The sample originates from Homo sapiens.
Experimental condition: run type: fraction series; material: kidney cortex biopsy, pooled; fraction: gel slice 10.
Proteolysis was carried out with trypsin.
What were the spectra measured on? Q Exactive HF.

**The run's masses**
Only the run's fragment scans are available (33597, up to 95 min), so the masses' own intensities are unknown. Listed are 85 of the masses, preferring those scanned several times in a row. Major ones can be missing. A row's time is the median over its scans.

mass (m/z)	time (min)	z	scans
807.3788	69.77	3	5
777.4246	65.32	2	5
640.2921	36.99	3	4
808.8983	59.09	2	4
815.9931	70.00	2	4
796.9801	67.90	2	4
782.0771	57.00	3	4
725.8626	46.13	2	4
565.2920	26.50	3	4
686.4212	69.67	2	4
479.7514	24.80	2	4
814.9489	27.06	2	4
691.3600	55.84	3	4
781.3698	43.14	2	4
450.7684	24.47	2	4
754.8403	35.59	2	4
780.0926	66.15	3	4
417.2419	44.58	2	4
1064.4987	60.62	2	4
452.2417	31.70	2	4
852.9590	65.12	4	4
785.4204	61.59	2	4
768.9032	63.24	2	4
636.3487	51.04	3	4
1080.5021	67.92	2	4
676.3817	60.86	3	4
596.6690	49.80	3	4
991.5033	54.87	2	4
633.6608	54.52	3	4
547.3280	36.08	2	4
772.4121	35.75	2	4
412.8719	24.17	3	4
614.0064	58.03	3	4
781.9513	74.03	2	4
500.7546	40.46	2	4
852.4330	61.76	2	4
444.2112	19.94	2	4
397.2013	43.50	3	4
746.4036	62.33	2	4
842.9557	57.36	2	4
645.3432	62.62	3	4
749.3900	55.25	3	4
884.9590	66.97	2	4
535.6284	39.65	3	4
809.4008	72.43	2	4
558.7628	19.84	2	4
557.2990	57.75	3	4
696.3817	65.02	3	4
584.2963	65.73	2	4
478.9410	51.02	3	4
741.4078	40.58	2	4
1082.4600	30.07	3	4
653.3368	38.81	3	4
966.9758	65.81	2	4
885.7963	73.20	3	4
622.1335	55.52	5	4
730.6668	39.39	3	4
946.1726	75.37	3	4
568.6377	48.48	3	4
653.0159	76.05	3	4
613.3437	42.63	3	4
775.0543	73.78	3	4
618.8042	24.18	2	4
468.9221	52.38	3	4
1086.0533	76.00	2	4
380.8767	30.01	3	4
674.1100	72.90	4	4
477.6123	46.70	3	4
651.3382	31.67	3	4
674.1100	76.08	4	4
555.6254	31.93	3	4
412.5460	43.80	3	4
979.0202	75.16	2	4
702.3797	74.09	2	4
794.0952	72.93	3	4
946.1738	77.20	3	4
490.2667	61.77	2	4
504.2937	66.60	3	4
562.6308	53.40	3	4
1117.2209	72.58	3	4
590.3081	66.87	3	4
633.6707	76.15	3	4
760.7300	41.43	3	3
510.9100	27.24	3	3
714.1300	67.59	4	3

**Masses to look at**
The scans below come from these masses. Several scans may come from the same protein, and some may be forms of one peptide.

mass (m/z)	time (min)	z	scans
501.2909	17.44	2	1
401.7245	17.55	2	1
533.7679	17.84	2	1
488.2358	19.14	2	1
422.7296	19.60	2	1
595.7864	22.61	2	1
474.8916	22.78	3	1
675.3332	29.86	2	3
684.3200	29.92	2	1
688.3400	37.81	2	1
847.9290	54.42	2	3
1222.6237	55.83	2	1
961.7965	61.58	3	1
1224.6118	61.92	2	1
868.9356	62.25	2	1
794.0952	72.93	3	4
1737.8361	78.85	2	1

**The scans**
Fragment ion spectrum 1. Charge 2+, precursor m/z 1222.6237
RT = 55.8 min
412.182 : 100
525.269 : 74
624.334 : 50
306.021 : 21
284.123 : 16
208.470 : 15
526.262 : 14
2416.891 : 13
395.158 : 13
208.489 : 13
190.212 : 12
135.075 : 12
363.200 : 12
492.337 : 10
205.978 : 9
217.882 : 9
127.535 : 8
Peak labels:
ion	m/z
b2 +[Delta:H(2)C(2)]-EQ	284.123
b3 +Q	412.182
b4 +I	525.269
b5 +V	624.334
b3-NH3	395.158
Leading candidate: [Delta:H(2)C(2)]-EQQIVIQSSGGLSKDDIENMVK
How sure: tentative

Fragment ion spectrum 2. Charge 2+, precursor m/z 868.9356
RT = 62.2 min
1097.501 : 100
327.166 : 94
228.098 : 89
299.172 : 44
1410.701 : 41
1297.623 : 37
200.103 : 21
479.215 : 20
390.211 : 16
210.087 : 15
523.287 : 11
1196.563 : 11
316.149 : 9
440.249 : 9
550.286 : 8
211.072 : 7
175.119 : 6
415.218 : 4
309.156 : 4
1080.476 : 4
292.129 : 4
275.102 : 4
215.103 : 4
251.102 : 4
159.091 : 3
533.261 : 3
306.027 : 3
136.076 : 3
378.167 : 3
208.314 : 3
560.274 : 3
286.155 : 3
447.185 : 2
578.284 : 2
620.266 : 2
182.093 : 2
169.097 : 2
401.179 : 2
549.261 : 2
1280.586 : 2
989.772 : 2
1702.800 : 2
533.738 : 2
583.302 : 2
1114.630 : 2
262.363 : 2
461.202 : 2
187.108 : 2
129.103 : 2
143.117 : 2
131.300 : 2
Peak labels:
ion	m/z
y1 +R	175.119
y3 +SQ	390.211
y9	1097.501
y9++	549.261
y10 +V	1196.563
y11 +T	1297.623
y12 +I	1410.701
b2 +[Acetyl]-NA	228.098
b3 +V	327.166
b4 +I	440.249
y2-NH3	286.155
y9-NH3	1080.476
y11-NH3	1280.586
b2-H2O	210.087
b2-NH3	211.072
b3-H2O	309.156
b5-H2O	523.287
a2	200.103
a3	299.172
internal-PA	169.097
immonium Y	136.076
Leading candidate: [Acetyl]-NAVITVPAYFNDSQR
How sure: leaning

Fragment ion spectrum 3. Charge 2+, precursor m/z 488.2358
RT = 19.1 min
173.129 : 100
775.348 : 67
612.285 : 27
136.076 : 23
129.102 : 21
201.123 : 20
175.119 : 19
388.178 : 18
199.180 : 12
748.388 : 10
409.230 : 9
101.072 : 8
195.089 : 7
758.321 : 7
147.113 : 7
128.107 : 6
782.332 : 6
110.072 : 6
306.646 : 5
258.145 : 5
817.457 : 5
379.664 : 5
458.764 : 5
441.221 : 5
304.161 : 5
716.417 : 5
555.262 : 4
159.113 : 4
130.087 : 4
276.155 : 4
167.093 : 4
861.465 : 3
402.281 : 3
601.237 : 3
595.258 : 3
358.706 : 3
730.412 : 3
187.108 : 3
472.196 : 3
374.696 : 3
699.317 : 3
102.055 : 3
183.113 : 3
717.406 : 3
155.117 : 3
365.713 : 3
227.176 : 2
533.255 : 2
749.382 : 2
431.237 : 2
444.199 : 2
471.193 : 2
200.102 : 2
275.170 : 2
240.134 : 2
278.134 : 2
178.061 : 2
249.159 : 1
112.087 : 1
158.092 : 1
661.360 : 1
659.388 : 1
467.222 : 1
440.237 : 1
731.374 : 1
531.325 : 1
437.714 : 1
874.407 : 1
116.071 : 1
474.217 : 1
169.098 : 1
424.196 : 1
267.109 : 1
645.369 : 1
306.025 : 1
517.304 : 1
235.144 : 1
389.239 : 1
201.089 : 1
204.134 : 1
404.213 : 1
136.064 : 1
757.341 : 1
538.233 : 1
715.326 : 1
Peak labels:
ion	m/z
y1 +R	175.119
y2 +E	304.161
y3 +H	441.221
y4 +N	555.262
y4++	278.134
y5 +G	612.285
y5++	306.646
y6 +Y	775.348
y6++	388.178
y7++ +V	437.714
b2 +TV	201.123
y1-NH3	158.092
y3-NH3	424.196
y4-NH3	538.233
y5-NH3	595.258
y6-H2O	757.341
y6-NH3	758.321
y6-NH3++	379.664
b2-H2O	183.113
a2	173.129
internal-HE	267.109
internal-YGNH	472.196
immonium E	102.055
immonium H	110.072
immonium R-NH3	112.087
immonium Y	136.076
Leading candidate: TVYGNHER
How sure: confident

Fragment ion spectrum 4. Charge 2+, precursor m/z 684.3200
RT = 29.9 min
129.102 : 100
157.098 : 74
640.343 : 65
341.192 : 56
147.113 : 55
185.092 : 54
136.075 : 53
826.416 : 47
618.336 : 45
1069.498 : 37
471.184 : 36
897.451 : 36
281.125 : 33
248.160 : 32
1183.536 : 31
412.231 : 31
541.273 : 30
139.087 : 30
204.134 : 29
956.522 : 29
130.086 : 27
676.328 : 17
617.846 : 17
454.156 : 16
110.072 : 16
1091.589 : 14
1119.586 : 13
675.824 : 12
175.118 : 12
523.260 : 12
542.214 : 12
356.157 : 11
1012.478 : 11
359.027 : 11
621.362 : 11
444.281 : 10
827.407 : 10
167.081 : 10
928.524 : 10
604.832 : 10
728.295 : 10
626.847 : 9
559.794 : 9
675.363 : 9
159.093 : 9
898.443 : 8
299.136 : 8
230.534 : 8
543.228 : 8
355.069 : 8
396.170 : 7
Peak labels:
ion	m/z
y1 +K	147.113
y2 +G	204.134
y3 +H	341.192
y4 +A	412.231
y5 +E	541.273
y6 +V	640.343
y7 +W	826.416
y8 +A	897.451
y9 +D	1012.478
y10 +G	1069.498
y11 +N	1183.536
b2 +[Delta:H(2)C(2)]-AS	185.092
b3 +N	299.136
b4 +G	356.157
b5 +D	471.184
b6 +A	542.214
b7 +W	728.295
y1-H2O	129.102
y1-NH3	130.086
y5-H2O	523.260
b2-H2O	167.081
b3-H2O	281.125
b5-NH3	454.156
a2	157.098
immonium H	110.072
immonium W	159.093
Leading candidate: [Delta:H(2)C(2)]-ASNGDAWVEAHGK
How sure: fairly confident

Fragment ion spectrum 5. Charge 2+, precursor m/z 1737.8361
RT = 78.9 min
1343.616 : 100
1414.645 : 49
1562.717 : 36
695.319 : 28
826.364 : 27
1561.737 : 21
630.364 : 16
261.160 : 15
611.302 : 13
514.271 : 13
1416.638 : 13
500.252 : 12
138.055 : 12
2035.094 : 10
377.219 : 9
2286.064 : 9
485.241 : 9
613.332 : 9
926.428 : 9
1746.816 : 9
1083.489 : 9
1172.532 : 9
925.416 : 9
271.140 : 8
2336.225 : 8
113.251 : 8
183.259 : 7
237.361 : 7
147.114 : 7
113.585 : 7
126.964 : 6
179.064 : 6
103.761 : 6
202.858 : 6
Peak labels:
ion	m/z
y1 +K	147.114
y3 +VM	377.219
y6 +SC[Carbamidomethyl]A	695.319
y7 +M	826.364
y8 +V	925.416
y10 +GT	1083.489
y12 +PY	1343.616
y13 +A	1414.645
y14 +F	1561.737
b2 +IF	261.160
b6	630.364
b14	1416.638
b5-NH3	514.271
b6-NH3	613.332
internal-VGN	271.140
internal-PEELAA	611.302
y8 M+1	926.428
Leading candidate: IFVGNVDGADTTPEELAALFAPYGTVMSC[Carbamidomethyl]AVMK
How sure: fairly confident

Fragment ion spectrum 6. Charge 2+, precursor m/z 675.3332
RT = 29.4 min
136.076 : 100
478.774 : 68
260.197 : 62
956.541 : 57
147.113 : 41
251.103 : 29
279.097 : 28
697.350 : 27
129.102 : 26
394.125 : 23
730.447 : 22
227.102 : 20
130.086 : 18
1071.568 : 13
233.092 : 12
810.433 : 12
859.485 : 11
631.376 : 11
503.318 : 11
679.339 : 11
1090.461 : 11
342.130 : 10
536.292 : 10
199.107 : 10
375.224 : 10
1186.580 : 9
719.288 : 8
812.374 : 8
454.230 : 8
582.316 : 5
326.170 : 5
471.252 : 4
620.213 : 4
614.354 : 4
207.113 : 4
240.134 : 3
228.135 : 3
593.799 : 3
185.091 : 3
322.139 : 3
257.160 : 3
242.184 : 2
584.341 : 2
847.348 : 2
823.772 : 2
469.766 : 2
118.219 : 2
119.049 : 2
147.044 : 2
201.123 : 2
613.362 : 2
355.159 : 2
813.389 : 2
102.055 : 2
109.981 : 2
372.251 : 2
Peak labels:
ion	m/z
y1 +K	147.113
y2 +I	260.197
y3 +D	375.224
y4 +K	503.318
y5 +Q	631.376
y6 +V	730.447
y7 +E	859.485
y8 +P	956.541
y8++	478.774
y9 +D	1071.568
y9++	536.292
y10 +D	1186.580
y10++	593.799
b2 +YD	279.097
b3 +D	394.125
b5 +PE	620.213
b6 +V	719.288
b7 +Q	847.348
b9 +KD	1090.461
y1-H2O	129.102
y1-NH3	130.086
y2-H2O	242.184
y5-H2O	613.362
y5-NH3	614.354
y8-H2O++	469.766
a2	251.103
internal-PE-CO	199.107
internal-PE	227.102
internal-VQ	228.135
internal-QK	257.160
internal-PEV	326.170
internal-DPE	342.130
internal-PEVQ	454.230
internal-VQKD	471.252
internal-PEVQKD	697.350
immonium E	102.055
immonium Y	136.076
Leading candidate: YDDPEVQKDIK
How sure: confident

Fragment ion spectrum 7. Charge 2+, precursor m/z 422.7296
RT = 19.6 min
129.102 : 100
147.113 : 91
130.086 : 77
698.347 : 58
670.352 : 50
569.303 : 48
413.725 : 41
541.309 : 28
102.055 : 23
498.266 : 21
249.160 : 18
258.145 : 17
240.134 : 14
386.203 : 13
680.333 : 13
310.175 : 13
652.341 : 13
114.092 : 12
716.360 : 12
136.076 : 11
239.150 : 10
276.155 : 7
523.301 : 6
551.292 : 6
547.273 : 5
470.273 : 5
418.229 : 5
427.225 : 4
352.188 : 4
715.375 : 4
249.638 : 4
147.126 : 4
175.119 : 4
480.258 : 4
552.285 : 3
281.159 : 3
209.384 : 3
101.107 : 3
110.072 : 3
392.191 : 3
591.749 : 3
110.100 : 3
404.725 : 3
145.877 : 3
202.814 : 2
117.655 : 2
Peak labels:
ion	m/z
y1 +K	147.113
y2 +E	276.155
y4 +AA	418.229
y5 +E	547.273
y6++ +R	352.188
b3 +[Acetyl]-VRE	427.225
b4 +A	498.266
b4++	249.638
b5 +A	569.303
b6 +E	698.347
y1-H2O	129.102
y1-NH3	130.086
y2-H2O	258.145
b2-NH3	281.159
b4-H2O	480.258
b5-H2O	551.292
b6-H2O	680.333
a1	114.092
a4	470.273
a5	541.309
a6	670.352
prec-H2O++	413.725
immonium K	101.107
immonium E	102.055
Leading candidate: [Acetyl]-VREAAEK
How sure: fairly confident

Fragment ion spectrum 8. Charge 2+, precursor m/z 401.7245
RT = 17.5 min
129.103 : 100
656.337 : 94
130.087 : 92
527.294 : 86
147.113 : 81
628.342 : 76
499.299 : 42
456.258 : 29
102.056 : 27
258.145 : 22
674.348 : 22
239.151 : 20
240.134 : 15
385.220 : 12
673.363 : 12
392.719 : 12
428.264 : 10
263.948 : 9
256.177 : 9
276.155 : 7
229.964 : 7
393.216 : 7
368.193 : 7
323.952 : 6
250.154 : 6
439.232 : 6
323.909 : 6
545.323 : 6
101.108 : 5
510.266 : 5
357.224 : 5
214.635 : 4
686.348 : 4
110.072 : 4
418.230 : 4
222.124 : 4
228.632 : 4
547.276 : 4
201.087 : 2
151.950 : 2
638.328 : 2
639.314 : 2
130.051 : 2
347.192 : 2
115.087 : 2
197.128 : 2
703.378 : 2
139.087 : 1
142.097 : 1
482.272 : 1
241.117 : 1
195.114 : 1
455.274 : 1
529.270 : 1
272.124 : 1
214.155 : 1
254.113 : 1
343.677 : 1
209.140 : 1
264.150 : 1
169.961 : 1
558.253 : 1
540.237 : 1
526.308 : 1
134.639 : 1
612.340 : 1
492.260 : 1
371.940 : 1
Relative to scan 7, the neutral mass is about 42.01 Da lighter. Recurring here: scan 7's y1, y2, y4 and y5. Shifted by that mass, divided by the ion's charge: scan 7's b3 to 385.220, b4 to 456.258, b4++ to 228.632, b5 to 527.294, b6 to 656.337.
Peak labels:
ion	m/z
y1 +K	147.113
y2 +E	276.155
y3 +A	347.192
y4 +A	418.230
y5 +E	547.276
y6 +R	703.378
b2 +VR	256.177
b3 +E	385.220
b4 +A	456.258
b4++	228.632
b5 +A	527.294
b5++	264.150
b6 +E	656.337
y1-H2O	129.103
y1-NH3	130.087
y2-H2O	258.145
y6-NH3	686.348
y6-NH3++	343.677
b2-NH3	239.151
b3-NH3	368.193
b4-NH3	439.232
b5-NH3	510.266
b6-H2O	638.328
b6-NH3	639.314
a3	357.224
a4	428.264
a5	499.299
a6	628.342
prec-H2O++	392.719
prec-NH3++	393.216
internal-EA	201.087
internal-EAA-H2O	254.113
internal-EAA	272.124
immonium K	101.108
immonium E	102.056
Leading candidate: VREAAEK
How sure: confident

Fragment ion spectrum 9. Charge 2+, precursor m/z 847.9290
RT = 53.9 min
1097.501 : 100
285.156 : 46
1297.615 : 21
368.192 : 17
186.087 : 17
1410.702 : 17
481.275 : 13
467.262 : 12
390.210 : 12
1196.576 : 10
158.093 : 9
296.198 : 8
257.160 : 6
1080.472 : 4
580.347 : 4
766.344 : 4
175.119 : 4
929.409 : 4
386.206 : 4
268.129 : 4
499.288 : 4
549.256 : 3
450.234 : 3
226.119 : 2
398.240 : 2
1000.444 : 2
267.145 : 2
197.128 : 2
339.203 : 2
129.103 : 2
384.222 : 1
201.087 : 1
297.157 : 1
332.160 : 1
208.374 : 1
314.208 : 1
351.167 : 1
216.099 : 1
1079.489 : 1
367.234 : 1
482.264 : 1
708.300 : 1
Peak labels:
ion	m/z
y1 +R	175.119
y3 +SQ	390.210
y6 +FND	766.344
y7 +Y	929.409
y8 +A	1000.444
y9 +P	1097.501
y9++	549.256
y10 +V	1196.576
y11 +T	1297.615
y12 +I	1410.702
b2 +NA	186.087
b3 +V	285.156
b4 +I	398.240
b5 +T	499.288
y9-H2O	1079.489
y9-NH3	1080.472
b3-H2O	267.145
b3-NH3	268.129
b5-H2O	481.275
b5-NH3	482.264
b6-H2O	580.347
a2	158.093
a3	257.160
internal-VP	197.128
internal-SQ	216.099
internal-VIT-H2O	296.198
internal-VIT	314.208
internal-PAY	332.160
internal-PAYFND	708.300
Leading candidate: NAVITVPAYFNDSQR
How sure: confident

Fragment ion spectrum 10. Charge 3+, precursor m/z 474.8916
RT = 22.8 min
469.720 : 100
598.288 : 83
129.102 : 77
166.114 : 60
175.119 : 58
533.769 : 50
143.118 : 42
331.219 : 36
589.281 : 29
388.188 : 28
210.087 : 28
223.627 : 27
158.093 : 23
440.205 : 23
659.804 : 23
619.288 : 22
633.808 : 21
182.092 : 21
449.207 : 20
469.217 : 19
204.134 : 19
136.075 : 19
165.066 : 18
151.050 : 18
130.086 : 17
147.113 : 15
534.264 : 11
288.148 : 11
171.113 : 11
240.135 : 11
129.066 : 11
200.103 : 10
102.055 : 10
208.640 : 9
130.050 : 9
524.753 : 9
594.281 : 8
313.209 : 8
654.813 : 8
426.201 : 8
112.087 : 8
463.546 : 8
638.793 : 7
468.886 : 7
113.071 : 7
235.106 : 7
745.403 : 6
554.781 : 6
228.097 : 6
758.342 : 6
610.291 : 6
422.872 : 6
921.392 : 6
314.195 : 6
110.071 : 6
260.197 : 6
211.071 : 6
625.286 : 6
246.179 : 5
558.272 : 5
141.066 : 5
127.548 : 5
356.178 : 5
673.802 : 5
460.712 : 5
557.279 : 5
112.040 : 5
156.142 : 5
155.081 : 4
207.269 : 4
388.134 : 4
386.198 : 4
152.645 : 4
Peak labels:
ion	m/z
y1 +R	175.119
y2 +R	331.219
y2++	166.114
y3++ +D	223.627
y4++ +E	288.148
y6++ +AE	388.188
y7++ +Y	469.720
y8++ +K	533.769
y8+++	356.178
y9++ +E	598.288
y10++ +A	633.808
y10+++	422.872
b2 +[Acetyl]-NA	228.097
y1-NH3	158.093
y2-H2O	313.209
y2-NH3	314.195
y4-H2O	557.279
y6-NH3	758.342
y7-H2O++	460.712
y9-H2O++	589.281
b2-H2O	210.087
b2-NH3	211.071
a1	129.066
a2	200.103
prec-H2O+++	468.886
prec-NH3+++	469.217
internal-YA	235.106
immonium E	102.055
immonium R-NH3	112.087
immonium Y	136.075
Leading candidate: [Acetyl]-NAEKYAEEDRR
How sure: fairly confident

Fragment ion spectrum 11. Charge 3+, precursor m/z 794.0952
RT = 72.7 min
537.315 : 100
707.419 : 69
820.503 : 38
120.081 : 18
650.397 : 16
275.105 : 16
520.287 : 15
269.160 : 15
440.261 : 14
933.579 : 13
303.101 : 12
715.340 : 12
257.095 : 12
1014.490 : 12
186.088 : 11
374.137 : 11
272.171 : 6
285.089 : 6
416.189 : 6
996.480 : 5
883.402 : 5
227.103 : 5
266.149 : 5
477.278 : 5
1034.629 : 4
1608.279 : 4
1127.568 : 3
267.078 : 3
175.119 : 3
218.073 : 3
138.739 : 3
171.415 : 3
Peak labels:
ion	m/z
y1 +R	175.119
y2 +P	272.171
y4 +PA	440.261
y5 +P	537.315
y5++	269.160
y6 +I	650.397
y7 +G	707.419
y8 +I	820.503
y9 +L	933.579
y10 +T	1034.629
b2 +[Delta:H(2)C(2)]-EM[Oxidation]	303.101
b3 +A	374.137
b9	1014.490
y5-NH3	520.287
b2-H2O	285.089
b8-H2O	883.402
b9-H2O	996.480
b13-H2O++	715.340
a2	275.105
internal-GQ	186.088
internal-PPA	266.149
immonium F	120.081
Leading candidate: [Delta:H(2)C(2)]-EM[Oxidation]AGDNKLLGQFTLIGIPPAPR
How sure: fairly confident

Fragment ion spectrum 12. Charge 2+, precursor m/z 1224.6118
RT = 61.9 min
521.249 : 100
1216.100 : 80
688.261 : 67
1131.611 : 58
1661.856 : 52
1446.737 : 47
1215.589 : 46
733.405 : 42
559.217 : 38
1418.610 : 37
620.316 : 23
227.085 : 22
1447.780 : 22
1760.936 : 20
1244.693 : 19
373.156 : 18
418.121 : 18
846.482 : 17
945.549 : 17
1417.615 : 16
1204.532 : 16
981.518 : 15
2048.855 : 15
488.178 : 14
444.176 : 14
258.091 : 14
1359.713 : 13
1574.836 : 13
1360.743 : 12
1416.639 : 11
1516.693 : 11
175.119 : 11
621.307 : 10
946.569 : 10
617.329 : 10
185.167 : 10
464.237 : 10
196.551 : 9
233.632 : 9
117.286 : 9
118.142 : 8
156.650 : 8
Peak labels:
ion	m/z
y1 +R	175.119
y4 +GMT	464.237
y5 +G	521.249
y6 +V	620.316
y7 +L	733.405
y8 +I	846.482
y9 +V	945.549
y11 +GE	1131.611
y12 +I	1244.693
y13 +D	1359.713
y14 +S	1446.737
y15 +K	1574.836
y17 +VS	1760.936
b3 +[Delta:H(2)C(2)]-AM[Oxidation]Q	373.156
b4 +D	488.178
b5 +A	559.217
b6 +E	688.261
b11	1204.532
b2-H2O	227.085
prec-H2O++	1215.589
prec-NH3++	1216.100
Leading candidate: [Delta:H(2)C(2)]-AM[Oxidation]QDAEVSKSDIGEVILVGGMTR
How sure: fairly confident

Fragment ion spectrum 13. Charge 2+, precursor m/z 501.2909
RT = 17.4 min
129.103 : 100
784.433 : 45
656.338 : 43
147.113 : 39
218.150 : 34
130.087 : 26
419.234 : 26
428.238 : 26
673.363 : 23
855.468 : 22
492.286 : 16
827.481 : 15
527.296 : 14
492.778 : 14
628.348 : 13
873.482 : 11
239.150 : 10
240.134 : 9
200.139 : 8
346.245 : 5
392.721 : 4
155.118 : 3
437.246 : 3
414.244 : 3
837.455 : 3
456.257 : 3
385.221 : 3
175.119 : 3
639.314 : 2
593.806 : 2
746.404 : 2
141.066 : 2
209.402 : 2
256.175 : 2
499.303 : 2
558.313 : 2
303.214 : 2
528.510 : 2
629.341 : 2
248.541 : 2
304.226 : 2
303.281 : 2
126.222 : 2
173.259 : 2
Relative to scan 8, this peptide measures about 199.13 Da heavier. Shared peaks include that scan's b2, b3, b4, b5, b6 and y1. Shifted by that mass: that scan's y5 to 746.404 (y7 here).
Peak labels:
ion	m/z
y1 +K	147.113
y2 +A	218.150
y3 +K	346.245
y7	746.404
b2 +VR	256.175
b3 +E	385.221
b4 +A	456.257
b5 +A	527.296
b6 +E	656.338
b7 +K	784.433
b7++	392.721
b8 +A	855.468
b8++	428.238
y1-H2O	129.103
y1-NH3	130.087
y2-H2O	200.139
b2-NH3	239.150
b6-NH3	639.314
b8-H2O	837.455
b8-H2O++	419.234
a5	499.303
prec-H2O++	492.286
prec-NH3++	492.778
Leading candidate: VREAAEKAK
How sure: confident

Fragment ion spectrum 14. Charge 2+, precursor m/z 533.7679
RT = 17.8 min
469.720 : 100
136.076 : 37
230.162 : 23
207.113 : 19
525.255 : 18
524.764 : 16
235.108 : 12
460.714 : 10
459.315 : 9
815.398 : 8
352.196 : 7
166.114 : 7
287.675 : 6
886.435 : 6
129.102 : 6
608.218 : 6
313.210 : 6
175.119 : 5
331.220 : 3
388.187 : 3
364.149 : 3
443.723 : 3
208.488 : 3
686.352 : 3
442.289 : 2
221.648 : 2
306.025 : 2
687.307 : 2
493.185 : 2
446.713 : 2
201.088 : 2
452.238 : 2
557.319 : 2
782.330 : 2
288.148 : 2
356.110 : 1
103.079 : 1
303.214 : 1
Peak labels:
ion	m/z
y2 +RK	303.214
y3 +R	459.315
y4++ +D	287.675
y5++ +E	352.196
y7++ +AE	452.238
b2 +YA	235.108
b3 +E	364.149
b4 +E	493.185
b5 +D	608.218
b7++ +RR	460.714
y1-H2O	129.102
y3-NH3	442.289
y4-NH3	557.319
y5-NH3	686.352
y6-NH3	815.398
y7-NH3	886.435
y7-NH3++	443.723
a2	207.113
prec-H2O++	524.764
prec-NH3++	525.255
internal-AE	201.088
internal-RR	313.210
immonium Y	136.076
Leading candidate: YAEEDRRK
How sure: confident

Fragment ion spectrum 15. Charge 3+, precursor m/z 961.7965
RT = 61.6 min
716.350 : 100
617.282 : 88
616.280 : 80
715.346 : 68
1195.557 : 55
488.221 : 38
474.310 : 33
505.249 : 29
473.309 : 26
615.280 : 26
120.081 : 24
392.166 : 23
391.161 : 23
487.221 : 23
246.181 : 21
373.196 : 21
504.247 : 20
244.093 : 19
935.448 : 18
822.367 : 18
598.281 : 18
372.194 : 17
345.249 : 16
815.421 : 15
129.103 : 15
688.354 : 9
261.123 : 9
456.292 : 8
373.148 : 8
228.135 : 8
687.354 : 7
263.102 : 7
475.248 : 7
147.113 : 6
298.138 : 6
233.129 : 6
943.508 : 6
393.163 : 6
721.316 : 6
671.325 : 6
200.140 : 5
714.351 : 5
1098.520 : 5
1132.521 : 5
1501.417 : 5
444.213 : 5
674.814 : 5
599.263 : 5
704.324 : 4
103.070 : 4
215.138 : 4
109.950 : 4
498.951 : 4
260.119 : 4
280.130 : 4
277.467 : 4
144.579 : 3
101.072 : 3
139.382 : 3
Peak labels: none made
Leading candidate: no peptide assigned

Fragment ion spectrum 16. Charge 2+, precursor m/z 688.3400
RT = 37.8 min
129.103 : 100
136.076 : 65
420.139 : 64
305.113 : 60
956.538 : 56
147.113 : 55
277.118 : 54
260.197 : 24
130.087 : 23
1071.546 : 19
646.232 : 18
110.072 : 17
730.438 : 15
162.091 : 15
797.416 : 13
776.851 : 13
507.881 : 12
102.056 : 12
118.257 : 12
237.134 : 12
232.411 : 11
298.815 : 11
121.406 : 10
Against scan 6, the neutral mass is about 26.01 Da heavier. The peaks in common include that scan's y1, y2, y6 and y8. Shifted by that mass: that scan's b2 to 305.113, b3 to 420.139, b5 to 646.232.
Peak labels:
ion	m/z
y1 +K	147.113
y2 +I	260.197
y6	730.438
y8 +PE	956.538
b2 +[Delta:H(2)C(2)]-YD	305.113
b3 +D	420.139
b5 +PE	646.232
y1-H2O	129.103
y1-NH3	130.087
a1	162.091
a2	277.118
immonium E	102.056
immonium Y	136.076
Leading candidate: [Delta:H(2)C(2)]-YDDPEVQKDIK
How sure: fairly confident

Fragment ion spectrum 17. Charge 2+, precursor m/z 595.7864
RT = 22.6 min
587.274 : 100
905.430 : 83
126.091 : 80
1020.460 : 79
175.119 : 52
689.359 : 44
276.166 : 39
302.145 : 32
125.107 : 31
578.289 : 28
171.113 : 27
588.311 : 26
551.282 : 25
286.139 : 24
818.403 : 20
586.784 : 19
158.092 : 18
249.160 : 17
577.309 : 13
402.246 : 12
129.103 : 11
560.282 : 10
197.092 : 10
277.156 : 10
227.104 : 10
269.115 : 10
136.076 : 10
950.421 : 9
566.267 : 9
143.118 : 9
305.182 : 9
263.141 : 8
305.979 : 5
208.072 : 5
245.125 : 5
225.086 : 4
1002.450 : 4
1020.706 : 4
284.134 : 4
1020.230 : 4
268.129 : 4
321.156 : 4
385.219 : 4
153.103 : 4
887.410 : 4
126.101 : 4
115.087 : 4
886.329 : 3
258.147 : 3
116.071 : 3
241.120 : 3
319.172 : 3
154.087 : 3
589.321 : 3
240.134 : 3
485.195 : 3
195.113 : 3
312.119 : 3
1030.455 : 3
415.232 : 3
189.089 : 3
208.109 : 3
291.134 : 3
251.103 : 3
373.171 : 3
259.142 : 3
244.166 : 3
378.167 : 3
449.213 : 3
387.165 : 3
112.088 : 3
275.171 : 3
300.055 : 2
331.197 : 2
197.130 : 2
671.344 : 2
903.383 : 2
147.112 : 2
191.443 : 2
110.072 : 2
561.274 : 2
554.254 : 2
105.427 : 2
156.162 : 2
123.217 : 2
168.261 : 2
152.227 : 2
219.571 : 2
Peak labels:
ion	m/z
y1 +R	175.119
y3 +NI	402.246
y5 +GE	588.311
y6 +T	689.359
y7 +E	818.403
y8 +S	905.430
y9 +D	1020.460
b1 +[Acetyl]-K	171.113
b2 +D	286.139
b3 +S	373.171
y1-NH3	158.092
y3-NH3	385.219
y6-H2O	671.344
y9-H2O	1002.450
b2-H2O	268.129
b2-NH3	269.115
a1	143.118
a2	258.147
prec-H2O++	586.784
prec-NH3++	587.274
immonium R-NH3	112.088
Leading candidate: [Acetyl]-KDSETGENIR
How sure: fairly confident

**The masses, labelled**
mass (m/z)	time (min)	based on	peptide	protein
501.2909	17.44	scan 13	VREAAEKAK	HSPA9
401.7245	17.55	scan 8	VREAAEK	HSPA9
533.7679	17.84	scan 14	YAEEDRRK	HSPA9
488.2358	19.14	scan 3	TVYGNHER	ACSS2
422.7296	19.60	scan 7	[Acetyl]-VREAAEK	HSPA9
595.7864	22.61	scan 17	[Acetyl]-KDSETGENIR	HSPA9
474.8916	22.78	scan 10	[Acetyl]-NAEKYAEEDRR	HSPA9
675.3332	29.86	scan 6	YDDPEVQKDIK	HSPA9
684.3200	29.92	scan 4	[Delta:H(2)C(2)]-ASNGDAWVEAHGK	HSPA9
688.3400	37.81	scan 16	[Delta:H(2)C(2)]-YDDPEVQKDIK	HSPA9
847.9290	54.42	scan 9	NAVITVPAYFNDSQR	HSPA9 (or a close relative)
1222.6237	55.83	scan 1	[Delta:H(2)C(2)]-EQQIVIQSSGGLSKDDIENMVK (only a guess)	HSPA9, if the peptide is right
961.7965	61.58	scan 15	unlabelled	-
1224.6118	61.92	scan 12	[Delta:H(2)C(2)]-AM[Oxidation]QDAEVSKSDIGEVILVGGMTR	HSPA9
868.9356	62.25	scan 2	[Acetyl]-NAVITVPAYFNDSQR (uncertain)	HSPA9 (or a close relative), if the peptide is right
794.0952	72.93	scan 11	[Delta:H(2)C(2)]-EM[Oxidation]AGDNKLLGQFTLIGIPPAPR	HSPA9
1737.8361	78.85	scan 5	IFVGNVDGADTTPEELAALFAPYGTVMSC[Carbamidomethyl]AVMK	RBM14

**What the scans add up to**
- Scans 4, 6, 7, 8, 9, 10, 11, 12, 13, 14, 16 and 17: 10 peptides of Stress-70 protein, mitochondrial (HSPA9, P38646). These scans cover residues 128-138, 147-159, 188-202, 308-316, 369-391, 492-513, 564-575 and 625-634 of its 679 residues. 1 of the peptides could also come from a close relative. Scans 1 and 2 may belong here too.